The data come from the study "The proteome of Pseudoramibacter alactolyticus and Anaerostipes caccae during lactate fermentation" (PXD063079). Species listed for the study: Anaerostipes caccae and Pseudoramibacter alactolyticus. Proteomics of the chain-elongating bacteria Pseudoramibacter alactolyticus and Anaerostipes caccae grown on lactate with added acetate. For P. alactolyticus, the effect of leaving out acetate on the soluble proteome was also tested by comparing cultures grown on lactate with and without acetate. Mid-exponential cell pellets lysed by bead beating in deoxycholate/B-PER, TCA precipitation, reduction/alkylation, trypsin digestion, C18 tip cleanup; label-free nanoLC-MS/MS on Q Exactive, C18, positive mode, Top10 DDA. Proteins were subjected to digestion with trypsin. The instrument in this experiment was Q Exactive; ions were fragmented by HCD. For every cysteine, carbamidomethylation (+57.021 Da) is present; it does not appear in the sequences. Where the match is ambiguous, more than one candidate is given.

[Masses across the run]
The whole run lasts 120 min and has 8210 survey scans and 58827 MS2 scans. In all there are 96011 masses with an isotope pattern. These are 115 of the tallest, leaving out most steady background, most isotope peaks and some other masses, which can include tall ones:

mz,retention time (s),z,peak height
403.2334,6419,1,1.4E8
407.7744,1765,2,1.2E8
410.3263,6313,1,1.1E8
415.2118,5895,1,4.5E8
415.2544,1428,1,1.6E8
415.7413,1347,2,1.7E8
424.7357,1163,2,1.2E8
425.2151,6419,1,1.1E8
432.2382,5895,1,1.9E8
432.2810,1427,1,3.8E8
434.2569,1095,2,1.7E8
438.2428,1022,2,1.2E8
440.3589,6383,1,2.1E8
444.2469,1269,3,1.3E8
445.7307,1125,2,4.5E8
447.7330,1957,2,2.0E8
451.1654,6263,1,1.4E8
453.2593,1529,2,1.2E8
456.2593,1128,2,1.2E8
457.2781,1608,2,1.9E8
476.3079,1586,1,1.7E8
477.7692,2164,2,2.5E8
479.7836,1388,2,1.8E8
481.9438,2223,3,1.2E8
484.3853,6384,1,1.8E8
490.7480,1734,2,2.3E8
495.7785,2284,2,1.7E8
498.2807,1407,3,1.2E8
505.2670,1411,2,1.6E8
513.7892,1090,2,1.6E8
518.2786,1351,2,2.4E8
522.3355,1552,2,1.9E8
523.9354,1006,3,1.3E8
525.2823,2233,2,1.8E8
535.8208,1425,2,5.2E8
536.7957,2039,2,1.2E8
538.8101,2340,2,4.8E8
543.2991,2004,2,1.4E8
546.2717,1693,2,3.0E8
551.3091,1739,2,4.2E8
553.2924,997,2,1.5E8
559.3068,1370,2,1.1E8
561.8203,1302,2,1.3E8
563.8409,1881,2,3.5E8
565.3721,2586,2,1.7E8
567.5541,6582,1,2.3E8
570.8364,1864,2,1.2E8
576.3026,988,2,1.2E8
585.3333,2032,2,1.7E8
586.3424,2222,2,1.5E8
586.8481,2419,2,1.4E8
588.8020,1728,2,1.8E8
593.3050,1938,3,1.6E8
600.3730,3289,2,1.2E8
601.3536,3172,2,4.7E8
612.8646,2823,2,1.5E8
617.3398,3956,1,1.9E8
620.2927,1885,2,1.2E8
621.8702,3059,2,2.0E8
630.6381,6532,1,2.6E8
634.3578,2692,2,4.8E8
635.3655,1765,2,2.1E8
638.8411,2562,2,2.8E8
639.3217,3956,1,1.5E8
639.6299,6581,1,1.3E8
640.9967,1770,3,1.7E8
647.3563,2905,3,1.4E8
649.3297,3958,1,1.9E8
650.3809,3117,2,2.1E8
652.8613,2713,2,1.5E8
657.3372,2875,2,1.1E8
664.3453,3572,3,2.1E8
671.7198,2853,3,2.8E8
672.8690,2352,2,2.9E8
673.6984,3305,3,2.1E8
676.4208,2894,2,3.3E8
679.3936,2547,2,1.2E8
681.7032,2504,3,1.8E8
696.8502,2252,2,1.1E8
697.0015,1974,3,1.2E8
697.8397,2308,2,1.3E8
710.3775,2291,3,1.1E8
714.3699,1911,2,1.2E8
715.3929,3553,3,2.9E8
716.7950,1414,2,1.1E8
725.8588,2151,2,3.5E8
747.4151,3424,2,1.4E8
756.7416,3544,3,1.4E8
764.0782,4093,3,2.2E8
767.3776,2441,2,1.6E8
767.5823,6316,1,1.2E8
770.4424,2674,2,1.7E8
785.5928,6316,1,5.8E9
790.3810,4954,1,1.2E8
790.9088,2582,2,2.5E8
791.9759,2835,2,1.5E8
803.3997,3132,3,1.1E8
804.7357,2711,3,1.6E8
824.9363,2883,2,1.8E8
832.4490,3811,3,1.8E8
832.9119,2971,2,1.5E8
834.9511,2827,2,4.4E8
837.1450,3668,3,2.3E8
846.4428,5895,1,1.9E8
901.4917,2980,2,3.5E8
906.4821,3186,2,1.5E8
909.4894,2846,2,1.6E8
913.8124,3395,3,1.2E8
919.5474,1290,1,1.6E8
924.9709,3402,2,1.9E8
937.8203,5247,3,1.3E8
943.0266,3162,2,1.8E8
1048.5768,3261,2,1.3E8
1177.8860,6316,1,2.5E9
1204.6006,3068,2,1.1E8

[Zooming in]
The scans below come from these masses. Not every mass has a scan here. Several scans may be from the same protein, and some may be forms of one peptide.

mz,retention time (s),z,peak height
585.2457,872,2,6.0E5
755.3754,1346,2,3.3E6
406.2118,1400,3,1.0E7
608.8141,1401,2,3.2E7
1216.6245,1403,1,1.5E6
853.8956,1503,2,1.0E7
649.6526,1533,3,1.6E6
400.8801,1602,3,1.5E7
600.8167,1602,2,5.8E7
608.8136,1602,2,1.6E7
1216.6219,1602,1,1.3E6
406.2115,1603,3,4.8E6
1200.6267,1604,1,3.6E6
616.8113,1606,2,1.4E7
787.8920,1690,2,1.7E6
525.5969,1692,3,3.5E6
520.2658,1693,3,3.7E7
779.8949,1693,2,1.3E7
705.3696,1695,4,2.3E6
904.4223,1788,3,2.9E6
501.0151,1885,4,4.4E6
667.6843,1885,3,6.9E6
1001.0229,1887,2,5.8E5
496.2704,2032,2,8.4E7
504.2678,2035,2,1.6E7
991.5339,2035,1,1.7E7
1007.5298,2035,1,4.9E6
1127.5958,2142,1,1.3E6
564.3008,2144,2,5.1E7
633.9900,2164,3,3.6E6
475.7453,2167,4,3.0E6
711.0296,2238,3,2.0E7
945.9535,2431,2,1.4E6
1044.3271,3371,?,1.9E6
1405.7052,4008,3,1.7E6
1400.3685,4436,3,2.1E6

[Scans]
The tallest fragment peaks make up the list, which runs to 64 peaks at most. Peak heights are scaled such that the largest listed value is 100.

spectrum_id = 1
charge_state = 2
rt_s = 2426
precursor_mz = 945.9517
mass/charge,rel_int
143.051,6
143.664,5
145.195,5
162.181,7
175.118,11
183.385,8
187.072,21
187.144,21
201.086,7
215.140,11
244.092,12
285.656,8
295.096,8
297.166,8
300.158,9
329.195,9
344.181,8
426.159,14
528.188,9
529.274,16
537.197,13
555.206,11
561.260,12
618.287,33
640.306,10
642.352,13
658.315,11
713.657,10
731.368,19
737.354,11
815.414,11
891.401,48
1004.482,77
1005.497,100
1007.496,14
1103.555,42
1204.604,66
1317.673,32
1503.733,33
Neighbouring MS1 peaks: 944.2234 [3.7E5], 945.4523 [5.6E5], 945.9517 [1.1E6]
Interpreted peaks: y1 +R at 175.118 | y5 at 561.260 | y6 +G at 618.287 | y7 +I at 731.368 | y8 +C at 891.401 | y9 +L at 1004.482 | y10 +V at 1103.555 | y11 +T at 1204.604 | y12 +I at 1317.673 | y14 +GE at 1503.733 | b2 +EA at 201.086 | b5-18 at 426.159 | b6-18 at 555.206 | int(GE) at 187.072 | int(IT-28) at 187.144 | int(IT) at 215.140 | int(GEG) at 244.092 | int(EIT) at 344.181
Match: EAGEGEITVLCIGGEEAR isolated at M+1
Est. probability: 99%
Also possible: none found
Protein: Electron transfer flavoprotein small subunit (etfB, B0MCQ5, Anaerostipes caccae)

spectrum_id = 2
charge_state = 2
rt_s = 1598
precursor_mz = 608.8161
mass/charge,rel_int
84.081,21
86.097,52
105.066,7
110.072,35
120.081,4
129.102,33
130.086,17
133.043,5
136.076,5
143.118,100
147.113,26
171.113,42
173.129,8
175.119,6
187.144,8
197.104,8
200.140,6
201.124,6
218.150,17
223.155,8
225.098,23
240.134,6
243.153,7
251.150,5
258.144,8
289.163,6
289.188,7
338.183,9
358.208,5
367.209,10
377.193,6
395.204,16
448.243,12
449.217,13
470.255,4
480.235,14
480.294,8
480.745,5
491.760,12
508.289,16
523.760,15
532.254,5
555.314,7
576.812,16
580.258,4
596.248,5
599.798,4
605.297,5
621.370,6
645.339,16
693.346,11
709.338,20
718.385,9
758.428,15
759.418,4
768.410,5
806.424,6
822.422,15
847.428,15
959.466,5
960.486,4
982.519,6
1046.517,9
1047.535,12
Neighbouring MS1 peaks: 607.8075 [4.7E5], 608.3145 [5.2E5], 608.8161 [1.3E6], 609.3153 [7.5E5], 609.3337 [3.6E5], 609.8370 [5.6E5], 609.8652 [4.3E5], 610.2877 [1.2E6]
Interpreted peaks: y1 +K at 147.113 | y2 +A at 218.150 | y3 +A at 289.188 | y4 +C at 449.217 | y5 +M(ox) at 596.248 | y6 +L at 709.338 | y7 +I at 822.422 | y8 +H at 959.466 | y9 +S at 1046.517 | y9^2 at 523.760 | b2 +GI at 171.113 | b3 +S at 258.144 | b4 +H at 395.204 | b5 +I at 508.289 | b6 +L at 621.370 | b7 +M(ox) at 768.410 | y1-18 at 129.102 | y1-17 at 130.086 | y2-18 at 200.140 | y2-17 at 201.124 | y5-64 at 532.254 | y6-64 at 645.339 | y7-64 at 758.428 | y9-64 at 982.519 | y9-64^2 at 491.760 | b3-18 at 240.134 | b4-18 at 377.193 | a2 at 143.118 | a4 at 367.209 | a5 at 480.294 | p-64^2 at 576.812 | p-18^2 at 599.798 | int(SH-28) at 197.104 | int(HI-28) at 223.155 | int(SH) at 225.098 | int(HI) at 251.150 | int(ISH) at 338.183 | imm. K-17 at 84.081 | imm. L/I at 86.097 | imm. H at 110.072 | imm. C(cam) at 133.043
Match: GISHILM(ox)CAAK
Est. probability: 99%
Also possible: none found
Protein: Electron transfer flavoprotein small subunit (etfB, B0MCQ5, Anaerostipes caccae)

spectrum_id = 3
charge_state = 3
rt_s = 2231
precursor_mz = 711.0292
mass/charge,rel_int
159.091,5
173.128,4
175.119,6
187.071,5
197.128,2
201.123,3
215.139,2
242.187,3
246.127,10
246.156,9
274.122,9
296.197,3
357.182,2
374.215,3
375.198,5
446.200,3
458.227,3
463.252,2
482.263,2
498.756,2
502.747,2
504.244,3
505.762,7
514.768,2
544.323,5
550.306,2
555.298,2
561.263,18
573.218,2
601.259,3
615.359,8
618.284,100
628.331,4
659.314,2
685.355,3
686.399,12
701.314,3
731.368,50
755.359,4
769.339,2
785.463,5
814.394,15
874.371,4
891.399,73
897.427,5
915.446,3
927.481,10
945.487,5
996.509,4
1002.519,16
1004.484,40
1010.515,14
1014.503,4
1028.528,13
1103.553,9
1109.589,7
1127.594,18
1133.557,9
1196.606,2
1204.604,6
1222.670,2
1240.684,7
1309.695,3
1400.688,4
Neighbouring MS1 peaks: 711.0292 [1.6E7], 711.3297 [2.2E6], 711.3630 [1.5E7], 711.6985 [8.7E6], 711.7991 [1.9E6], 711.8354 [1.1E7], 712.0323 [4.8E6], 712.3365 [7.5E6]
Interpreted peaks: y1 +R at 175.119 | y2 +A at 246.156 | y3 +E at 375.198 | y4 +E at 504.244 | y5 +G at 561.263 | y6 +G at 618.284 | y7 +I at 731.368 | y8 +C at 891.399 | y8^2 at 446.200 | y9 +L at 1004.484 | y9^2 at 502.747 | y10 +V at 1103.553 | y11 +T at 1204.604 | b2 +LK at 242.187 | b6 at 628.331 | b7 +G at 685.355 | b8 +E at 814.394 | b9 +I at 927.481 | b10 +T at 1028.528 | b10^2 at 514.768 | b11 +V at 1127.594 | b12 +L at 1240.684 | y6-17 at 601.259 | y8-17 at 874.371 | b5-17 at 482.263 | b10-18 at 1010.515 | b10-18^2 at 505.762 | b11-18 at 1109.589 | b11-18^2 at 555.298 | b12-18 at 1222.670 | int(TV-28) at 173.128 | int(GE) at 187.071 | int(IT-18) at 197.128 | int(TV) at 201.123 | int(IT) at 215.139 | int(LC-28) at 246.127 | int(LC) at 274.122
Match: LKEAGEGEITVLCIGGEEAR
Est. probability: 99%
Also possible: none found
Protein: Electron transfer flavoprotein small subunit (etfB, B0MCQ5, Anaerostipes caccae)

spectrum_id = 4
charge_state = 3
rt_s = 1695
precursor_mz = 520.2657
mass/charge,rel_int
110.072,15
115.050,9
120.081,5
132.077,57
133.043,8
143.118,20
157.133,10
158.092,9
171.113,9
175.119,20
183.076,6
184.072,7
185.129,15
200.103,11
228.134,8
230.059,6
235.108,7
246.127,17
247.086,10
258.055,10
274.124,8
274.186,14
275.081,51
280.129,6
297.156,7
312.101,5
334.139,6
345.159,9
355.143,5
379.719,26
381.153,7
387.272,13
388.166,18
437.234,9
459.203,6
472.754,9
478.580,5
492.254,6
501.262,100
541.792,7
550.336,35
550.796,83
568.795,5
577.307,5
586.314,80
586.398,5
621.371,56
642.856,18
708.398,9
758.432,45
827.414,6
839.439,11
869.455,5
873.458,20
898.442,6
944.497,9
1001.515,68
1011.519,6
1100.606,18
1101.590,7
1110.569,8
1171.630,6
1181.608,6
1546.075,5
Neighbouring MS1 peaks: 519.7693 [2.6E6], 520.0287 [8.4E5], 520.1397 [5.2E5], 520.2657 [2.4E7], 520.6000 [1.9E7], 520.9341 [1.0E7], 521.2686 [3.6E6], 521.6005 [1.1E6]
Interpreted peaks: y1 +R at 175.119 | y2 +V at 274.186 | y3 +L at 387.272 | y4 +Y at 550.336 | y5 +A at 621.371 | y6 +H at 758.432 | y6^2 at 379.719 | y7 +D at 873.458 | y7^2 at 437.234 | y8 +A at 944.497 | y8^2 at 472.754 | y9 +G at 1001.515 | y9^2 at 501.262 | y10^2 +V at 550.796 | y11 +A at 1171.630 | y11^2 at 586.314 | y12^2 +L at 642.856 | b2 +NC at 275.081 | b3 +L at 388.166 | b4 +A at 459.203 | y1-17 at 158.092 | y9-18^2 at 492.254 | y10-18^2 at 541.792 | y11-18^2 at 577.307 | b2-17 at 258.055 | a2 at 247.086 | int(AV-28) at 143.118 | int(LA-28) at 157.133 | int(AV) at 171.113 | int(LA) at 185.129 | int(AVG) at 228.134 | int(AY) at 235.108 | int(CL-28) at 246.127 | int(CL) at 274.124 | int(CLA) at 345.159 | int(GADH) at 381.153 | imm. H at 110.072 | imm. C(cam) at 133.043
Match: NCLAVGADHAYLVR
Est. probability: 99%
Also possible: none found
Protein: Electron transfer flavoprotein small subunit (etfB, B0MCQ5, Anaerostipes caccae)

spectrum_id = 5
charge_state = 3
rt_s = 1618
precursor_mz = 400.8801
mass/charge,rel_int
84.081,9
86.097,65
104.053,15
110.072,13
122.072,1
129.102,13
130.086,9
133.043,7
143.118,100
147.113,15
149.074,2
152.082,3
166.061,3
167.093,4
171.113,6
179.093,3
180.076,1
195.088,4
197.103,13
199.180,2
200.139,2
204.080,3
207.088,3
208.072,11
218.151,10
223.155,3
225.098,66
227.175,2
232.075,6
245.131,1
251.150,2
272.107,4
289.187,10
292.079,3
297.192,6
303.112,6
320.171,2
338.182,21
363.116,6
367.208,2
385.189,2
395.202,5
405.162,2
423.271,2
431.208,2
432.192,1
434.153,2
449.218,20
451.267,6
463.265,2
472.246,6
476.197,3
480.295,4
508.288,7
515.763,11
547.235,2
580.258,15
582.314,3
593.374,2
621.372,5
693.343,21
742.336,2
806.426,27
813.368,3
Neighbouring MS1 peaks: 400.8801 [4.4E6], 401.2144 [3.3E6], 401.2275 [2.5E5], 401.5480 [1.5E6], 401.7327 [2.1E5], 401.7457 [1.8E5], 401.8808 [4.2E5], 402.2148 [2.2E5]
Against scan 2, the neutral mass is about 16.00 Da lighter. Recurring here: scan 2's b2, b4, b5, b6, y1, y2, y3 and y4. Shifted by that mass, divided by the ion's charge: scan 2's y5 to 580.258, y6 to 693.343, y7 to 806.426, y9^2 to 515.763.
Interpreted peaks: y1 +K at 147.113 | y2 +A at 218.151 | y3 +A at 289.187 | y4 +C at 449.218 | y5 +M at 580.258 | y6 +L at 693.343 | y7 +I at 806.426 | y8^2 +H at 472.246 | y9^2 +S at 515.763 | b2 +GI at 171.113 | b4 +SH at 395.202 | b5 +I at 508.288 | b6 +L at 621.372 | y1-18 at 129.102 | y1-17 at 130.086 | y2-18 at 200.139 | y4-18 at 431.208 | y4-17 at 432.192 | a2 at 143.118 | a4 at 367.208 | a5 at 480.295 | a6 at 593.374 | int(SH-28) at 197.103 | int(IL-28) at 199.180 | int(CA-28) at 204.080 | int(SH-18) at 207.088 | int(HI-28) at 223.155 | int(SH) at 225.098 | int(IL) at 227.175 | int(CA) at 232.075 | int(LM) at 245.131 | int(HI) at 251.150 | int(MC) at 292.079 | int(CAA) at 303.112 | int(ISH-18) at 320.171 | int(ISH) at 338.182 | int(MCA) at 363.116 | int(LMC) at 405.162 | int(MCAA) at 434.153 | int(ISHI) at 451.267 | int(LMCA) at 476.197 | imm. K-17 at 84.081 | imm. L/I at 86.097 | imm. M at 104.053 | imm. H at 110.072 | imm. C(cam) at 133.043
Match: GISHILMCAAK
Est. probability: 99%
Also possible: none found
Protein: Electron transfer flavoprotein small subunit (etfB, B0MCQ5, Anaerostipes caccae)

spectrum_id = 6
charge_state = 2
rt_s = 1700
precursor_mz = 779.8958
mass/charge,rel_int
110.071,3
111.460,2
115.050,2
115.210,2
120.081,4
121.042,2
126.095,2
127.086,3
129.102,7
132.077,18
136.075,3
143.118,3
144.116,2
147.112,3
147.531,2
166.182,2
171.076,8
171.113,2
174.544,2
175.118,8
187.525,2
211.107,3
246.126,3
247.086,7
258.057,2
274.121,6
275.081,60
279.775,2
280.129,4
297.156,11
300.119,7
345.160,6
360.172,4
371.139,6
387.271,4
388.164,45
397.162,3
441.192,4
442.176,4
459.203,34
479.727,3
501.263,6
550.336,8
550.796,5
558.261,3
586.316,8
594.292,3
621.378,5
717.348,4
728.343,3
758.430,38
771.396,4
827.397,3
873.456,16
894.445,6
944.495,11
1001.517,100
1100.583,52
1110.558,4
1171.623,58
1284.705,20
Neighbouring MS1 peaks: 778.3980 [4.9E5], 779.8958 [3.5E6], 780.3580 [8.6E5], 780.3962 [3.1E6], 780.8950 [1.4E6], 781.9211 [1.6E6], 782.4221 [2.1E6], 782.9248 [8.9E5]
Same neutral mass as scan 4, in a different charge state and at about the same time. Shared peaks include that scan's y6, y7, y8, y9, y9^2, y10^2, y11 and y11^2.
Interpreted peaks: y1 +R at 175.118 | y3 +LV at 387.271 | y4 +Y at 550.336 | y5 +A at 621.378 | y6 +H at 758.430 | y7 +D at 873.456 | y8 +A at 944.495 | y9 +G at 1001.517 | y9^2 at 501.263 | y10 +V at 1100.583 | y10^2 at 550.796 | y11 +A at 1171.623 | y11^2 at 586.316 | y12 +L at 1284.705 | b2 +NC at 275.081 | b3 +L at 388.164 | b4 +A at 459.203 | b2-17 at 258.057 | b3-17 at 371.139 | b4-18 at 441.192 | b4-17 at 442.176 | a2 at 247.086 | a3 at 360.172 | int(AV-28) at 143.118 | int(AV) at 171.113 | int(CL-28) at 246.126 | int(CL) at 274.121 | int(CLA) at 345.160 | imm. H at 110.071 | imm. Y at 136.075
Match: NCLAVGADHAYLVR
Est. probability: 99%
Also possible: none found
Protein: Electron transfer flavoprotein small subunit (etfB, B0MCQ5, Anaerostipes caccae)

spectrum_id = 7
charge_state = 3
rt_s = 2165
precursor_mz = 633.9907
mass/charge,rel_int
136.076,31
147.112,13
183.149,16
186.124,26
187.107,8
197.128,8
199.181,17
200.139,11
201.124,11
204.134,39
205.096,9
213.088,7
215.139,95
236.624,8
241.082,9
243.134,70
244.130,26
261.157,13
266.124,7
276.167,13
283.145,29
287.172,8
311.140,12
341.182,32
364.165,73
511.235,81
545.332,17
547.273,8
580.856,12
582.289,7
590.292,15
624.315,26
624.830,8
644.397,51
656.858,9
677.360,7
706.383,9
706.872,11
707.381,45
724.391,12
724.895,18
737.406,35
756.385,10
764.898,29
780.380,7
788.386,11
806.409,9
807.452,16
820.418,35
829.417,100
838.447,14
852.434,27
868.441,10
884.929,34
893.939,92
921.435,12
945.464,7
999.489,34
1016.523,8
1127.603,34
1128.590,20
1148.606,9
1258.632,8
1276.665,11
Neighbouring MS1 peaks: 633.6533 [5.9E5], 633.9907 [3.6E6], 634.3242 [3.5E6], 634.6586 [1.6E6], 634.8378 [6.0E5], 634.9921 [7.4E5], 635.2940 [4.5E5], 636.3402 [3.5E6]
Interpreted peaks: y1 +K at 147.112 | y2 +G at 204.134 | y3 +C at 364.165 | y4 +F at 511.235 | y5 +I at 624.315 | y6 +L at 737.406 | y7 +D at 852.434 | y8 +F at 999.489 | y9 +K at 1127.603 | y11^2 +GK at 656.858 | y12^2 +T at 707.381 | y13^2 +D at 764.898 | y14^2 +E at 829.417 | y15^2 +E at 893.939 | b2 +IE at 243.134 | b10^2 at 582.289 | b11 +L at 1276.665 | y2-18 at 186.124 | y2-17 at 187.107 | y13-17^2 at 756.385 | y14-18^2 at 820.418 | y15-18^2 at 884.929 | b11-18 at 1258.632 | a2 at 215.139 | int(TGK) at 287.172
Match: IEEDTGKKFDLIFCGK
Est. probability: 99%
Also possible: none found
Protein: Electron transfer flavoprotein small subunit (etfB, B0MCQ5, Anaerostipes caccae)

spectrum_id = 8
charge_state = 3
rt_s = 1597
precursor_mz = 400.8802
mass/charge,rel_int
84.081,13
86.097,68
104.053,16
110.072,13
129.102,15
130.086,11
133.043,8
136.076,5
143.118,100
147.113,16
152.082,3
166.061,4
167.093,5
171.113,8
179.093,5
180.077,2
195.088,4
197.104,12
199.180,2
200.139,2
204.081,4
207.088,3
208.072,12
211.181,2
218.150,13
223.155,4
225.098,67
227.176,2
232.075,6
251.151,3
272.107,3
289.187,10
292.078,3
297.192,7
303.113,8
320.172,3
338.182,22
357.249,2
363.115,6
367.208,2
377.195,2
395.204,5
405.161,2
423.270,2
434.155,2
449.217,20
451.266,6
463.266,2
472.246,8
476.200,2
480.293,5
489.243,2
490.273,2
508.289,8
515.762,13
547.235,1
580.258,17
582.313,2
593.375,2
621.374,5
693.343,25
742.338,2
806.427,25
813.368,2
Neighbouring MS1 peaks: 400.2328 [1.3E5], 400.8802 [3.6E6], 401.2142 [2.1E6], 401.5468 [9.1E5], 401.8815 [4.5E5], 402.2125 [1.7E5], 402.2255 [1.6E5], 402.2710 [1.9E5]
The same precursor as scan 5 and at about the same time. Recurring here: that scan's y2, y3, y4, y5, y6, y7, y8^2 and y9^2.
Interpreted peaks: y1 +K at 147.113 | y2 +A at 218.150 | y3 +A at 289.187 | y4 +C at 449.217 | y5 +M at 580.258 | y6 +L at 693.343 | y7 +I at 806.427 | y8^2 +H at 472.246 | y9^2 +S at 515.762 | b2 +GI at 171.113 | b4 +SH at 395.204 | b5 +I at 508.289 | b6 +L at 621.374 | y1-18 at 129.102 | y1-17 at 130.086 | y2-18 at 200.139 | b4-18 at 377.195 | b5-18 at 490.273 | a2 at 143.118 | a4 at 367.208 | a5 at 480.293 | a6 at 593.375 | int(SH-28) at 197.104 | int(IL-28) at 199.180 | int(CA-28) at 204.081 | int(SH-18) at 207.088 | int(HI-28) at 223.155 | int(SH) at 225.098 | int(IL) at 227.176 | int(CA) at 232.075 | int(HI) at 251.151 | int(MC) at 292.078 | int(CAA) at 303.113 | int(ISH-18) at 320.172 | int(ISH) at 338.182 | int(MCA) at 363.115 | int(LMC) at 405.161 | int(MCAA) at 434.155 | int(ISHI) at 451.266 | int(LMCA) at 476.200 | imm. K-17 at 84.081 | imm. L/I at 86.097 | imm. M at 104.053 | imm. H at 110.072 | imm. C(cam) at 133.043
Match: GISHILMCAAK
Est. probability: 99%
Also possible: none found
Protein: Electron transfer flavoprotein small subunit (etfB, B0MCQ5, Anaerostipes caccae)

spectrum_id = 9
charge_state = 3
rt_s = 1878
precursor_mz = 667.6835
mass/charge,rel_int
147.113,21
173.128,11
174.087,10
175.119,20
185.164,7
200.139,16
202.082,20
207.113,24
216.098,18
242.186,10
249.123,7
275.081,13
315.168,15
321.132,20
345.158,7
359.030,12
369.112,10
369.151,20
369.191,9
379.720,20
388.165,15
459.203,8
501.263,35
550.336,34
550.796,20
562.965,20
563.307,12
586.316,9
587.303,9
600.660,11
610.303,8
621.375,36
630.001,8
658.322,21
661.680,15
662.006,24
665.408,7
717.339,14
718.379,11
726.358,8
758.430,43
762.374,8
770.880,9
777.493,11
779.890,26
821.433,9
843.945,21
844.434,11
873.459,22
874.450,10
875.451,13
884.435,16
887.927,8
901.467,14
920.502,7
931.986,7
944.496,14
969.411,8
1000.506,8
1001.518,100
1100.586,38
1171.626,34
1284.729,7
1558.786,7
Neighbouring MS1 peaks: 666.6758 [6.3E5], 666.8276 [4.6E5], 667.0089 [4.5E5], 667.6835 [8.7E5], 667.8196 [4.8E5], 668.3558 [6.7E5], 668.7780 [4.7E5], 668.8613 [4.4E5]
Against scan 6, this peptide measures about 442.25 Da heavier. Recurring here: that scan's y7, y8, y9, y9^2, y10, y10^2, y11 and y11^2. Moved by the same mass: that scan's b2 to 717.339 (b6 here), b4 to 901.467 (b8 here).
Interpreted peaks: y1 +R at 175.119 | y4 +YLV at 550.336 | y5 +A at 621.375 | y6 +H at 758.430 | y6^2 at 379.720 | y7 +D at 873.459 | y8 +A at 944.496 | y9 +G at 1001.518 | y9^2 at 501.263 | y10 +V at 1100.586 | y10^2 at 550.796 | y11 +A at 1171.626 | y11^2 at 586.316 | y14 +NCL at 1558.786 | y14^2 at 779.890 | y15^2 +K at 843.945 | y15^3 at 562.965 | y16^3 +L at 600.660 | b2 +NS at 202.082 | b3 +L at 315.168 | b6 +KNC at 717.339 | b8 +LA at 901.467 | b14^2 at 726.358 | y14-18^2 at 770.880 | b8-17 at 884.435 | a2 at 174.087 | p-18^3 at 661.680 | p-17^3 at 662.006 | int(LK) at 242.186 | int(NC) at 275.081 | int(CLA) at 345.158 | int(NCL) at 388.165 | int(NCLA) at 459.203
Match: NSLKNCLAVGADHAYLVR
Est. probability: 99%
Also possible: none found
Protein: Electron transfer flavoprotein small subunit (etfB, B0MCQ5, Anaerostipes caccae)

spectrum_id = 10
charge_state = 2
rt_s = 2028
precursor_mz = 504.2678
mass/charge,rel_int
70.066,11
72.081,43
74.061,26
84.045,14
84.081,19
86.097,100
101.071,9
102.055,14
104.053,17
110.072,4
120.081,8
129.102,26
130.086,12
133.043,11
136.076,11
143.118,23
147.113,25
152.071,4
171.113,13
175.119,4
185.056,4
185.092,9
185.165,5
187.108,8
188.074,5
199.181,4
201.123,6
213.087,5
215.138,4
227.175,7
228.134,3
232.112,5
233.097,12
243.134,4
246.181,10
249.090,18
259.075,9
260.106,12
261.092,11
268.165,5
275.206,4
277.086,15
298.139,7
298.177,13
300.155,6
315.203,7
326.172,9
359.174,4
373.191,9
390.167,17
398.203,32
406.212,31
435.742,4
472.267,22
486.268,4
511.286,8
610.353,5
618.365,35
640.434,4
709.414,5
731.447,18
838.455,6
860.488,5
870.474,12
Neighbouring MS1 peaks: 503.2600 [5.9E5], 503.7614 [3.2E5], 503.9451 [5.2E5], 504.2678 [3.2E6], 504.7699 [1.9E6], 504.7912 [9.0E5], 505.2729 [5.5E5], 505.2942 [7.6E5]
Interpreted peaks: y1 +K at 147.113 | y2 +V at 246.181 | y3 +C at 406.212 | y5 +LV at 618.365 | y6 +I at 731.447 | y7 +E at 860.488 | b2 +M(ox)E at 277.086 | b3 +I at 390.167 | y1-18 at 129.102 | y1-17 at 130.086 | b2-64 at 213.087 | b2-18 at 259.075 | b3-64 at 326.172 | a2 at 249.090 | p-64^2 at 472.267 | int(IL-28) at 199.181 | int(EI-28) at 215.138 | int(IL) at 227.175 | int(VC-28) at 232.112 | int(EI) at 243.134 | int(VC) at 260.106 | int(VCV) at 359.174 | int(LVC) at 373.191 | imm. V at 72.081 | imm. E-18 at 84.045 | imm. K-17 at 84.081 | imm. L/I at 86.097 | imm. E at 102.055 | imm. M at 104.053 | imm. C(cam) at 133.043
Match: M(ox)EILVCVK
Est. probability: 99%
Also possible: none found
Protein: Electron transfer flavoprotein small subunit (etfB, B0MCQ5, Anaerostipes caccae)

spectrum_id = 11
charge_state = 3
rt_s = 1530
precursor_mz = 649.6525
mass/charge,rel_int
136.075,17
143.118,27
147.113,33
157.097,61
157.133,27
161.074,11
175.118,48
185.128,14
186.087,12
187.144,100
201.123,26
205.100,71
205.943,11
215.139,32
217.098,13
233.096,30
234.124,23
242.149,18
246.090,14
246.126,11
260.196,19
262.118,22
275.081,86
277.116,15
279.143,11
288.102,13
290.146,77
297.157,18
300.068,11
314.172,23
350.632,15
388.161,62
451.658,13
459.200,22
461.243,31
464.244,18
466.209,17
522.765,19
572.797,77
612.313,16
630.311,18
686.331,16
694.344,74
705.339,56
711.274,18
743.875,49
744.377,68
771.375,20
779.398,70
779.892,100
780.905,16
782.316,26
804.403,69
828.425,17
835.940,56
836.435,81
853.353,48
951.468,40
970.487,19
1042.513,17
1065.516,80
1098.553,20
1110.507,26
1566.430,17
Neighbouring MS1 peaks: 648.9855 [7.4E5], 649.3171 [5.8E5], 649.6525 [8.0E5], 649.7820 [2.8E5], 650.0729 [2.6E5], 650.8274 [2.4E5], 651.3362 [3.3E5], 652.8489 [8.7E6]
Interpreted peaks: y1 +R at 175.118 | y2 +D at 290.146 | y9^2 at 572.797 | y10^2 +D at 630.311 | y12^2 +GA at 694.344 | y13^2 +V at 743.875 | y14^2 +A at 779.398 | y15^2 +L at 835.940 | b2 +NC at 275.081 | b3 +L at 388.161 | b4 +A at 459.200 | b7 +VGA at 686.331 | imm. Y at 136.075 | y13^2 iso1 at 744.377 | y15^2 iso1 at 836.435
Match: NCLAVGADHAYLVRDDR isolated at M+2
Est. probability: 99%
Also possible: none found
Protein: Electron transfer flavoprotein small subunit (etfB, B0MCQ5, Anaerostipes caccae)

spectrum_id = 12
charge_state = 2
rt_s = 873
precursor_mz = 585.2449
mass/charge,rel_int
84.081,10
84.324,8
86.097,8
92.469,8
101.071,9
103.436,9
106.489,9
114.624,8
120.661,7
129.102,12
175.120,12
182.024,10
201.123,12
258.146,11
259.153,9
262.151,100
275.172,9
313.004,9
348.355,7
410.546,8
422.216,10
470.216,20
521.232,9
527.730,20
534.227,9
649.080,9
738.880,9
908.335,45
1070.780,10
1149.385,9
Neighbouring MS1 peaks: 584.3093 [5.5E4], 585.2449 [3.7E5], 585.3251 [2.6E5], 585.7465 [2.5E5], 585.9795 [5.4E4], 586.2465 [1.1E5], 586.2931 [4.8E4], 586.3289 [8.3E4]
Interpreted peaks: y1 +R at 175.120 | y2 +S at 262.151 | y5 +GSD at 521.232 | y8^2 +RFD at 470.216 | y9^2 +D at 527.730 | b4 at 534.227 | b8 at 908.335
Match: DDRFDGSDSR
Est. probability: 99%
Also possible: none found
Protein: Electron transfer flavoprotein small subunit (etfB, B0MCQ5, Anaerostipes caccae)

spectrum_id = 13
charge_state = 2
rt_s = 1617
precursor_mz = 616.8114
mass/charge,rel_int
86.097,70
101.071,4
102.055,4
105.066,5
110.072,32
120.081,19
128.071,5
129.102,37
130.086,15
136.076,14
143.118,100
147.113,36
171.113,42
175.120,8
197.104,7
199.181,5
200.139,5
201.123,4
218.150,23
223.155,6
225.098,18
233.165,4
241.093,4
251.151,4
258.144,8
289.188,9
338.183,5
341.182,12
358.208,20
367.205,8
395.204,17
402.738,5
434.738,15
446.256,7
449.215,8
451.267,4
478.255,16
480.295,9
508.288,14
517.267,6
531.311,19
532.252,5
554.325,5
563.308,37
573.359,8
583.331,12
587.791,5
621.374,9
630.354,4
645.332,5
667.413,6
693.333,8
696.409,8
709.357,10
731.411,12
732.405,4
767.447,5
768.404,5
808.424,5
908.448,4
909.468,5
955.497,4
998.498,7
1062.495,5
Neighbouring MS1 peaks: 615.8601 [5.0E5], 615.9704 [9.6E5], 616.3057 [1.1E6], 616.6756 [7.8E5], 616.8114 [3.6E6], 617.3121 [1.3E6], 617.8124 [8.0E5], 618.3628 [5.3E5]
Interpreted peaks: nothing assigned
Match: no reliable match

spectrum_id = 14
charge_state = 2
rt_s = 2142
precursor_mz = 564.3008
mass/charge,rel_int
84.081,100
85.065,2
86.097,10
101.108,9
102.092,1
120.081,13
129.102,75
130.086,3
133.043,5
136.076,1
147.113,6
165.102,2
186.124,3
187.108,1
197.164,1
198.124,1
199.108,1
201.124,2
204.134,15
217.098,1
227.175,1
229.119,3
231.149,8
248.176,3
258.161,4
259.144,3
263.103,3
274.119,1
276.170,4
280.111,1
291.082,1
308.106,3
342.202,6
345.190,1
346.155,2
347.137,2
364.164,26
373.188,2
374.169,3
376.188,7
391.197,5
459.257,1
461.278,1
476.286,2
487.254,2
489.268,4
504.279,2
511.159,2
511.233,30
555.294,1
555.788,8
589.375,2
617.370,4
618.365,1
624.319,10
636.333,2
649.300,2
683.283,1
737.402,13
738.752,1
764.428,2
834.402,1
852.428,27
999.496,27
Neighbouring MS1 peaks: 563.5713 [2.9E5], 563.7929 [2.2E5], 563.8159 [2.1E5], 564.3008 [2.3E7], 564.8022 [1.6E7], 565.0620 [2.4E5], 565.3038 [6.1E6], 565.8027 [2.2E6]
Compared with scan 7, the neutral mass is about 772.36 Da lighter. Recurring here: that scan's y1, y2, y3, y4, y5, y6, y7 and y8.
Interpreted peaks: y1 +K at 147.113 | y2 +G at 204.134 | y3 +C at 364.164 | y4 +F at 511.233 | y5 +I at 624.319 | y6 +L at 737.402 | y7 +D at 852.428 | y8 +F at 999.496 | b2 +KF at 276.170 | b3 +D at 391.197 | b4 +L at 504.279 | b5 +I at 617.370 | b6 +F at 764.428 | y1-18 at 129.102 | y1-17 at 130.086 | y2-18 at 186.124 | y2-17 at 187.108 | y3-18 at 346.155 | y3-17 at 347.137 | b2-18 at 258.161 | b2-17 at 259.144 | b3-18 at 373.188 | b3-17 at 374.169 | b4-17 at 487.254 | a1 at 101.108 | a2 at 248.176 | a4 at 476.286 | p-18^2 at 555.294 | p-17^2 at 555.788 | int(DL-28) at 201.124 | int(LI) at 227.175 | int(DL) at 229.119 | int(FD) at 263.103 | int(FC-28) at 280.111 | int(FC) at 308.106 | int(DLI) at 342.202 | int(FDL) at 376.188 | int(FDLI) at 489.268 | imm. K-17 at 84.081 | imm. L/I at 86.097 | imm. F at 120.081 | imm. C(cam) at 133.043
Match: KFDLIFCGK
Est. probability: 99%
Also possible: none found
Protein: Electron transfer flavoprotein small subunit (etfB, B0MCQ5, Anaerostipes caccae)

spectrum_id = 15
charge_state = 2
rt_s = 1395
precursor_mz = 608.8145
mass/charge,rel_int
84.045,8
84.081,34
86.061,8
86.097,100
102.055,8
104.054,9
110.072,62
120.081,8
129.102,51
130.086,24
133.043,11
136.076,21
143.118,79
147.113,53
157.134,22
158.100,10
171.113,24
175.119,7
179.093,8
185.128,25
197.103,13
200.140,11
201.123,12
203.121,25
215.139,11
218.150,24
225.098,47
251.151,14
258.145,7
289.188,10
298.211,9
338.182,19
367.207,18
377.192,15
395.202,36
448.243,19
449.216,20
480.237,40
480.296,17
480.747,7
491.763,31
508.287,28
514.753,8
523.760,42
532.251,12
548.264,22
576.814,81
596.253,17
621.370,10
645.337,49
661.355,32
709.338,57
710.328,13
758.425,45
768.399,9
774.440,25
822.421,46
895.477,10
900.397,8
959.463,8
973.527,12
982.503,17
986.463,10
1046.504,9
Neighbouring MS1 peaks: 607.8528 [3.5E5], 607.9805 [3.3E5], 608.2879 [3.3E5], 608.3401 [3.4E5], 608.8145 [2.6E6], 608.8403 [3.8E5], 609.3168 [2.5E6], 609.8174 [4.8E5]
Same precursor as scan 2, but 3 min earlier. The peaks in common include scan 2's y2, y3, y4, y5, y6, y7, y9 and y9^2.
Interpreted peaks: y1 +K at 147.113 | y2 +A at 218.150 | y3 +A at 289.188 | y4 +C at 449.216 | y5 +M(ox) at 596.253 | y6 +L at 709.338 | y7 +I at 822.421 | y8^2 +H at 480.237 | y9 +S at 1046.504 | y9^2 at 523.760 | b2 +GI at 171.113 | b3 +S at 258.145 | b4 +H at 395.202 | b5 +I at 508.287 | b6 +L at 621.370 | b7 +M(ox) at 768.399 | y1-18 at 129.102 | y1-17 at 130.086 | y2-18 at 200.140 | y2-17 at 201.123 | y5-64 at 532.251 | y6-64 at 645.337 | y7-64 at 758.425 | y8-64 at 895.477 | y8-64^2 at 448.243 | y9-64^2 at 491.763 | y9-18^2 at 514.753 | b4-18 at 377.192 | a2 at 143.118 | a4 at 367.207 | a5 at 480.296 | p-64^2 at 576.814 | int(SH-28) at 197.103 | int(SH) at 225.098 | int(HI) at 251.151 | int(ISH) at 338.182 | imm. K-17 at 84.081 | imm. L/I at 86.097 | imm. M at 104.054 | imm. H at 110.072 | imm. C(cam) at 133.043
Match: GISHILM(ox)CAAK
Est. probability: 99%
Also possible: none found
Protein: Electron transfer flavoprotein small subunit (etfB, B0MCQ5, Anaerostipes caccae)

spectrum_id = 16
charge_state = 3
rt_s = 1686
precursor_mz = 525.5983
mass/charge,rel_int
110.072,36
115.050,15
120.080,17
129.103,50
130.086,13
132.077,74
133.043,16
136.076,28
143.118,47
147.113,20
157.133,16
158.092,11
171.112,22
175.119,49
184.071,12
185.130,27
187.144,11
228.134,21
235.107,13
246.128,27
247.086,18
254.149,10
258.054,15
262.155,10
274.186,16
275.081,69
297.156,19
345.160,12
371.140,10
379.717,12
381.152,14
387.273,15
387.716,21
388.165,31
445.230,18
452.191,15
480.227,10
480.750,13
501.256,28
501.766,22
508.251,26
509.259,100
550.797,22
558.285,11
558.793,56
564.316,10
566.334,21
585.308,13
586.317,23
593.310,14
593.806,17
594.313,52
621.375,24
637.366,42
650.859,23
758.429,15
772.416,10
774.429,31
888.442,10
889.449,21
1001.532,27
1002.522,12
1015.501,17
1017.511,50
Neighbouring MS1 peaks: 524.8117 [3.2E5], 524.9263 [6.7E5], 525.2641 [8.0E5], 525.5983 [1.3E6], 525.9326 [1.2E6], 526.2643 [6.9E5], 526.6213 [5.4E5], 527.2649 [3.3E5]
Interpreted peaks: y1 +R at 175.119 | y2 +V at 274.186 | y3 +L at 387.273 | y5 +AY at 621.375 | y6 +H(ox) at 774.429 | y6^2 at 387.716 | y7 +D at 889.449 | y7^2 at 445.230 | y8^2 +A at 480.750 | y9 +G at 1017.511 | y9^2 at 509.259 | y10^2 +V at 558.793 | y11^2 +A at 594.313 | y12^2 +L at 650.859 | b2 +NC at 275.081 | b3 +L at 388.165 | y1-17 at 158.092 | y11-18^2 at 585.308 | b2-17 at 258.054 | b3-17 at 371.140 | a2 at 247.086 | int(AV-28) at 143.118 | int(LA-28) at 157.133 | int(AV) at 171.112 | int(LA) at 185.130 | int(AVG) at 228.134 | int(AY) at 235.107 | int(CLA) at 345.160 | imm. H at 110.072 | imm. C(cam) at 133.043 | imm. Y at 136.076
Match: NCLAVGADH(ox)AYLVR
Est. probability: 35%
Also possible: none found
Protein: Electron transfer flavoprotein small subunit (etfB, B0MCQ5, Anaerostipes caccae), if the peptide is right

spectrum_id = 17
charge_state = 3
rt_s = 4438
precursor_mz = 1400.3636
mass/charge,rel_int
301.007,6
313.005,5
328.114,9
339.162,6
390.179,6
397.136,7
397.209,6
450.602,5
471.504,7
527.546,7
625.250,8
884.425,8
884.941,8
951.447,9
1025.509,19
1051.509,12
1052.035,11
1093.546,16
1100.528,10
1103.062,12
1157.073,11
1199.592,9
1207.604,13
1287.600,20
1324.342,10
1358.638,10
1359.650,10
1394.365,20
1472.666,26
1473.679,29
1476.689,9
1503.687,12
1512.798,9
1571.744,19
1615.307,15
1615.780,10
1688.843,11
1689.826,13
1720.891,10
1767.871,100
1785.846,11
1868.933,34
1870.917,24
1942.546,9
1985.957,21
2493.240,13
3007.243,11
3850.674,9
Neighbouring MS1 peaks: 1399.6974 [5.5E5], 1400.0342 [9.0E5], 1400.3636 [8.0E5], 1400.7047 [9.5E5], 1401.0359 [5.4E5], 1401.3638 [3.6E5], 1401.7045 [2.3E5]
Interpreted peaks: y9 at 1025.509 | y11 +FD at 1287.600 | y12 +A at 1358.638 | y13 +N at 1472.666 | y14 +V at 1571.744 | y16 +PV at 1767.871 | y16^2 at 884.425 | y17 +T at 1868.933 | y23 at 2493.240 | y30^2 at 1615.307 | y37^2 at 1985.957 | b20^2 at 1051.509 | y35-18^2 at 1870.917 | b6-17 at 625.250 | b9-18 at 951.447 | b14-17 at 1503.687 | b16-17 at 1688.843 | b17-17 at 1785.846 | b21-17^2 at 1100.528 | b22-17^2 at 1157.073 | b23-17^2 at 1207.604 | p-17^3 at 1394.365 | int(PDD) at 328.114 | int(PDLA) at 397.209 | y12 iso1 at 1359.650 | y13 iso1 at 1473.679
Match: QVPDDSVEVHLTAEGKPDLAN(deam)ITPVVNAFDTYALEMAAR isolated at M+1
Est. probability: 90%
Also possible: none found
Protein: Electron transfer flavoprotein small subunit (etfB, B0MCQ5, Anaerostipes caccae)

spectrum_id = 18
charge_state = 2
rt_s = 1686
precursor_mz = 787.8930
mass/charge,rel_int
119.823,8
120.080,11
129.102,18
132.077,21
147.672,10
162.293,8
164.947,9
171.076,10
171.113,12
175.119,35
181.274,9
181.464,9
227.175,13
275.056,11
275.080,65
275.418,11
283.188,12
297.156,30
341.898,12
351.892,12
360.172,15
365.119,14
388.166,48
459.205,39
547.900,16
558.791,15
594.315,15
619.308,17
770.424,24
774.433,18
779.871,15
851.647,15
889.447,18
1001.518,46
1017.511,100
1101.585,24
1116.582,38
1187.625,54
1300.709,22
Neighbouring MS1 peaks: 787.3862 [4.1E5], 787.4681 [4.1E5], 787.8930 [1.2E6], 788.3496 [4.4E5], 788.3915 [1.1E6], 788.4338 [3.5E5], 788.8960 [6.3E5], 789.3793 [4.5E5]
Against scan 6, this peptide measures about 15.99 Da heavier. Shared peaks include scan 6's b2, b3, b4 and y1. Moved by the same mass, divided by the ion's charge: scan 6's y6 to 774.433, y7 to 889.447, y9 to 1017.511, y10 to 1116.582, y10^2 to 558.791.
Interpreted peaks: y1 +R at 175.119 | y6 at 774.433 | y7 +D at 889.447 | y9 +GA at 1017.511 | y10 +V at 1116.582 | y10^2 at 558.791 | y11 +A at 1187.625 | y11^2 at 594.315 | y12 +L at 1300.709 | b2 +NC at 275.080 | b3 +L at 388.166 | b4 +A at 459.205 | a3 at 360.172 | int(AV) at 171.113
Match: NCLAVGADH(ox)AYLVR
Est. probability: 70%
Also possible: none found
Protein: Electron transfer flavoprotein small subunit (etfB, B0MCQ5, Anaerostipes caccae), if the peptide is right

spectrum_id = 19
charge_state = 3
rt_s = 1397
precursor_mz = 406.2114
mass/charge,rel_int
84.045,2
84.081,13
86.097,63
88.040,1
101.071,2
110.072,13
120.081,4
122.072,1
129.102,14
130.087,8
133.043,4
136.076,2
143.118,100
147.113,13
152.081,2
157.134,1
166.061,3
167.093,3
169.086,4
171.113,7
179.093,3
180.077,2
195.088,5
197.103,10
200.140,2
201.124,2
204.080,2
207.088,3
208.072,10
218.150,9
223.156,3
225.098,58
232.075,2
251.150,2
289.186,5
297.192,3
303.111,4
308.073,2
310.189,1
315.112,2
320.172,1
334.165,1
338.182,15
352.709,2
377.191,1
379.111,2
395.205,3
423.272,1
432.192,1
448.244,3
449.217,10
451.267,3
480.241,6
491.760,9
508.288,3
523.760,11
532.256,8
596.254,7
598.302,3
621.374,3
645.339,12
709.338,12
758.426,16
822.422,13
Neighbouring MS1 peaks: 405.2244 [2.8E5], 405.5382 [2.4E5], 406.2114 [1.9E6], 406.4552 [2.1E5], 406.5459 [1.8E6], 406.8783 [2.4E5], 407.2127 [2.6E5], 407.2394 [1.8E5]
Same neutral mass as scan 15, at another charge and at about the same time. The peaks in common include that scan's y2, y3, y4, y5, y6, y7, y8^2 and y9^2.
Interpreted peaks: y1 +K at 147.113 | y2 +A at 218.150 | y3 +A at 289.186 | y4 +C at 449.217 | y5 +M(ox) at 596.254 | y6 +L at 709.338 | y7 +I at 822.422 | y8^2 +H at 480.241 | y9^2 +S at 523.760 | b2 +GI at 171.113 | b4 +SH at 395.205 | b5 +I at 508.288 | b6 +L at 621.374 | y1-18 at 129.102 | y1-17 at 130.087 | y2-18 at 200.140 | y2-17 at 201.124 | y4-17 at 432.192 | y5-64 at 532.256 | y6-64 at 645.339 | y7-64 at 758.426 | y8-64^2 at 448.244 | y9-64^2 at 491.760 | b4-18 at 377.191 | a2 at 143.118 | int(SH-28) at 197.103 | int(CA-28) at 204.080 | int(SH-18) at 207.088 | int(HI-28) at 223.156 | int(SH) at 225.098 | int(CA) at 232.075 | int(HI) at 251.150 | int(CAA) at 303.111 | int(M(ox)C) at 308.073 | int(ISH-18) at 320.172 | int(ISH) at 338.182 | int(M(ox)CA) at 379.111 | int(ISHI) at 451.267 | imm. K-17 at 84.081 | imm. L/I at 86.097 | imm. H at 110.072 | imm. C(cam) at 133.043
Match: GISHILM(ox)CAAK
Est. probability: 99%
Also possible: none found
Protein: Electron transfer flavoprotein small subunit (etfB, B0MCQ5, Anaerostipes caccae)

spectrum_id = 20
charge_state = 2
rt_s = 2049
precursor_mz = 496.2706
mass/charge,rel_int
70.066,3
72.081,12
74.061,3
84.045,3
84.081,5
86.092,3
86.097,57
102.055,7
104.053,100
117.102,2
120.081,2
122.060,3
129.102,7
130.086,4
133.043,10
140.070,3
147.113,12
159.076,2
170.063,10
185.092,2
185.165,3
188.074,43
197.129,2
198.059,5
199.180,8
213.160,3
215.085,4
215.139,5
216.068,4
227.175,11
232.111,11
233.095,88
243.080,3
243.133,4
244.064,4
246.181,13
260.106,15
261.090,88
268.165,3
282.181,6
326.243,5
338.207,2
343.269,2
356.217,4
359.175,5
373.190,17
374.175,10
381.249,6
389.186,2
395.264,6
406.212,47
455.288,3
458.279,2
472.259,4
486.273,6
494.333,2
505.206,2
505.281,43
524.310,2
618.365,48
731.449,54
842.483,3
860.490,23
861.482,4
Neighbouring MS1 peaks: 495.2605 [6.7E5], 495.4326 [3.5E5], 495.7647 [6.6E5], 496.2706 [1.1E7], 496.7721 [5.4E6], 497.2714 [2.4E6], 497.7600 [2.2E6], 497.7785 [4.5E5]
Relative to scan 10, the neutral mass is about 15.99 Da lighter. The peaks in common include scan 10's y1, y2, y3, y5, y6 and y7. Moved by the same mass: scan 10's b2 to 261.090, b3 to 374.175.
Interpreted peaks: y1 +K at 147.113 | y2 +V at 246.181 | y3 +C at 406.212 | y4 +V at 505.281 | y5 +L at 618.365 | y6 +I at 731.449 | y7 +E at 860.490 | b2 +ME at 261.090 | b3 +I at 374.175 | y1-18 at 129.102 | y1-17 at 130.086 | y3-17 at 389.186 | y7-18 at 842.483 | b2-18 at 243.080 | a2 at 233.095 | int(LV-28) at 185.165 | int(IL-28) at 199.180 | int(LV) at 213.160 | int(EI-28) at 215.139 | int(IL) at 227.175 | int(VC-28) at 232.111 | int(EI) at 243.133 | int(VC) at 260.106 | int(ILV) at 326.243 | int(EIL-18) at 338.207 | int(EIL) at 356.217 | int(VCV) at 359.175 | int(LVC) at 373.190 | int(EILV) at 455.288 | int(LVCV) at 472.259 | int(ILVC) at 486.273 | imm. V at 72.081 | imm. E-18 at 84.045 | imm. K-17 at 84.081 | imm. L/I at 86.097 | imm. E at 102.055 | imm. M at 104.053 | imm. C(cam) at 133.043
Match: MEILVCVK
Est. probability: 99%
Also possible: none found
Protein: Electron transfer flavoprotein small subunit (etfB, B0MCQ5, Anaerostipes caccae)

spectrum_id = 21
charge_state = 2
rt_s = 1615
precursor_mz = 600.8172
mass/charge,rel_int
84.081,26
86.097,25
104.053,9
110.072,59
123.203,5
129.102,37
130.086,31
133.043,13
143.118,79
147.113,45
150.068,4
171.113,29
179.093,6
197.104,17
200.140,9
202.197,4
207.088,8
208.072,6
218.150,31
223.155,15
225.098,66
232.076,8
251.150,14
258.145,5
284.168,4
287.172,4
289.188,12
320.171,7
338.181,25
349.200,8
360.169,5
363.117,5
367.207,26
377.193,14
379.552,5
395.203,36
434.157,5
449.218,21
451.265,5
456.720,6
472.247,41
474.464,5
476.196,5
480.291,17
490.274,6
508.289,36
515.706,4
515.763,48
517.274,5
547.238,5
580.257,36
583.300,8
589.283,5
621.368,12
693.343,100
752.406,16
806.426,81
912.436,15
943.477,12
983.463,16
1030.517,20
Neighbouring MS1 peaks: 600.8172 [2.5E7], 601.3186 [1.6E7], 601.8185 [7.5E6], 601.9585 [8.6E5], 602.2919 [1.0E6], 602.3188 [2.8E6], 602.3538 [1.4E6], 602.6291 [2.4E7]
Same neutral mass as scan 8, in a different charge state and at about the same time. The peaks in common include scan 8's y2, y3, y4, y5, y6, y7, y8^2 and y9^2.
Interpreted peaks: y1 +K at 147.113 | y2 +A at 218.150 | y3 +A at 289.188 | y4 +C at 449.218 | y5 +M at 580.257 | y6 +L at 693.343 | y7 +I at 806.426 | y8 +H at 943.477 | y8^2 at 472.247 | y9 +S at 1030.517 | y9^2 at 515.763 | b2 +GI at 171.113 | b3 +S at 258.145 | b4 +H at 395.203 | b5 +I at 508.289 | b6 +L at 621.368 | b7 +M at 752.406 | b8 +C at 912.436 | b8^2 at 456.720 | y1-18 at 129.102 | y1-17 at 130.086 | y2-18 at 200.140 | b4-18 at 377.193 | b5-18 at 490.274 | a2 at 143.118 | a4 at 367.207 | a5 at 480.291 | int(SH-28) at 197.104 | int(SH-18) at 207.088 | int(HI-28) at 223.155 | int(SH) at 225.098 | int(CA) at 232.076 | int(HI) at 251.150 | int(ISH-18) at 320.171 | int(ISH) at 338.181 | int(MCA) at 363.117 | int(ISHI) at 451.265 | int(LMCA) at 476.196 | imm. K-17 at 84.081 | imm. L/I at 86.097 | imm. M at 104.053 | imm. H at 110.072 | imm. C(cam) at 133.043
Match: GISHILMCAAK
Est. probability: 99%
Also possible: none found
Protein: Electron transfer flavoprotein small subunit (etfB, B0MCQ5, Anaerostipes caccae)

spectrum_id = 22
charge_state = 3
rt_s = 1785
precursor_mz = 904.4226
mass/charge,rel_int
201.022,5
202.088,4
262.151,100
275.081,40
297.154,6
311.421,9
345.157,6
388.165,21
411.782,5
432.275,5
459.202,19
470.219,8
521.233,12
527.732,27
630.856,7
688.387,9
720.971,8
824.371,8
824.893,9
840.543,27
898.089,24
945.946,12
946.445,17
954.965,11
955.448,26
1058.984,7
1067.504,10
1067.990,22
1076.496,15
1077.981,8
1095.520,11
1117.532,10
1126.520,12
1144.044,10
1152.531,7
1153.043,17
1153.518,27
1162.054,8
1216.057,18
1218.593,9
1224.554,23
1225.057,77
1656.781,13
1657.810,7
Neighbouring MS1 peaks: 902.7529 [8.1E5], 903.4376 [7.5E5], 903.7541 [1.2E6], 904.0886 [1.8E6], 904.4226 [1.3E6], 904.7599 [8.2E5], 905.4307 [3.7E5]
Interpreted peaks: y2 +SR at 262.151 | y5 +GSD at 521.233 | y8^2 +RFD at 470.219 | y9^2 +D at 527.732 | y19^2 at 1076.496 | b2 +NC at 275.081 | b3 +L at 388.165 | b4 +A at 459.202 | b22^2 at 1224.554 | y16-18^2 at 945.946 | y16-17^2 at 946.445 | y19-17^2 at 1067.990 | y21-17^2 at 1153.043 | b17-17^2 at 955.448 | int(CLA) at 345.157 | b22^2 iso1 at 1225.057
Match: NCLAVGADHAYLVRDDRFDGSDSR isolated at M+2
Est. probability: 90%
Also possible: none found
Protein: Electron transfer flavoprotein small subunit (etfB, B0MCQ5, Anaerostipes caccae)

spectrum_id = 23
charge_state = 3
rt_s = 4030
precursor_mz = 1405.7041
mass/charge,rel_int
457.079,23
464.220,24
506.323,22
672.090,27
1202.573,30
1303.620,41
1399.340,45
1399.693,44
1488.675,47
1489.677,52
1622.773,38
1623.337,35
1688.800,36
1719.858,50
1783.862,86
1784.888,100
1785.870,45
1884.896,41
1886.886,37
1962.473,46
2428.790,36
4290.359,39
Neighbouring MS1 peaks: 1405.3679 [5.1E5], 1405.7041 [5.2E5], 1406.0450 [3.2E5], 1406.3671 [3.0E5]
Interpreted peaks: y4 at 464.220 | y11 at 1303.620 | y13 +NA at 1488.675 | y16 +PVV at 1783.862 | y17 +T at 1884.896 | y16-64 at 1719.858 | b11-17 at 1202.573 | b16-17 at 1688.800 | b17-18 at 1784.888 | b17-17 at 1785.870 | p-17^3 at 1399.340 | y13 iso1 at 1489.677
Match: QVPDDSVEVHLTAEGKPDLANITPVVNAFDTYALEM(ox)AAR isolated at M+2
Est. probability: 55%
Also possible: none found
Protein: Electron transfer flavoprotein small subunit (etfB, B0MCQ5, Anaerostipes caccae), if the peptide is right

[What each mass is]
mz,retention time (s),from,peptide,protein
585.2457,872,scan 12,DDRFDGSDSR,etfB
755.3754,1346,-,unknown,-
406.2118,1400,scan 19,GISHILM(ox)CAAK,etfB
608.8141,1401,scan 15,GISHILM(ox)CAAK,etfB
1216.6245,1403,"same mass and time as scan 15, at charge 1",GISHILM(ox)CAAK,etfB
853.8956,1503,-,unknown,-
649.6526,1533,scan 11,NCLAVGADHAYLVRDDR isolated at M+2,etfB
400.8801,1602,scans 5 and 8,GISHILMCAAK,etfB
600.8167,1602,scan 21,GISHILMCAAK,etfB
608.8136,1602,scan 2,GISHILM(ox)CAAK,etfB
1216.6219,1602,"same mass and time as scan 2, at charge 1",GISHILM(ox)CAAK,etfB
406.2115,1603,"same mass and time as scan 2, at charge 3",GISHILM(ox)CAAK,etfB
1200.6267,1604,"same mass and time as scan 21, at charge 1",GISHILMCAAK,etfB
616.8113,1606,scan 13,unknown,-
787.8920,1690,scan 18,NCLAVGADH(ox)AYLVR (uncertain),"etfB, if the peptide is right"
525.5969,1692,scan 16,NCLAVGADH(ox)AYLVR (only a guess),"etfB, if the peptide is right"
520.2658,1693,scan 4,NCLAVGADHAYLVR,etfB
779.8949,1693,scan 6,NCLAVGADHAYLVR,etfB
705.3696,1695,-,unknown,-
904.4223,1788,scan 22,NCLAVGADHAYLVRDDRFDGSDSR isolated at M+2,etfB
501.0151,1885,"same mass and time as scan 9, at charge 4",NSLKNCLAVGADHAYLVR,etfB
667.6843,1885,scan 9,NSLKNCLAVGADHAYLVR,etfB
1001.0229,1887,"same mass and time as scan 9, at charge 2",NSLKNCLAVGADHAYLVR,etfB
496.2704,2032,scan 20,MEILVCVK,etfB
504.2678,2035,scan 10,M(ox)EILVCVK,etfB
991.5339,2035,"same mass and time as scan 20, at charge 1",MEILVCVK,etfB
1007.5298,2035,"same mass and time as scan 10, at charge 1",M(ox)EILVCVK,etfB
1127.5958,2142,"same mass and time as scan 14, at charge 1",KFDLIFCGK,etfB
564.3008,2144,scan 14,KFDLIFCGK,etfB
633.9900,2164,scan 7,IEEDTGKKFDLIFCGK,etfB
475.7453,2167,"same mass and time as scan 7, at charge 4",IEEDTGKKFDLIFCGK,etfB
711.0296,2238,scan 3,LKEAGEGEITVLCIGGEEAR,etfB
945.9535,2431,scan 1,EAGEGEITVLCIGGEEAR isolated at M+1,etfB
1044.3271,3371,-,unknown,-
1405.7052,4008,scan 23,QVPDDSVEVHLTAEGKPDLANITPVVNAFDTYALEM(ox)AAR isolated at M+2 (uncertain),"etfB, if the peptide is right"
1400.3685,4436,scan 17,QVPDDSVEVHLTAEGKPDLAN(deam)ITPVVNAFDTYALEMAAR isolated at M+1,etfB

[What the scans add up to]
- Scans 1, 2, 3, 4, 5, 6, 7, 8, 9, 10, 11, 12, 14, 15, 17, 19, 20, 21 and 22: 12 peptides of Electron transfer flavoprotein small subunit (etfB, B0MCQ5, Anaerostipes caccae). These scans cover residues 1-106 and 108-123 of its 267 residues. Scans 16, 18 and 23 may belong here too.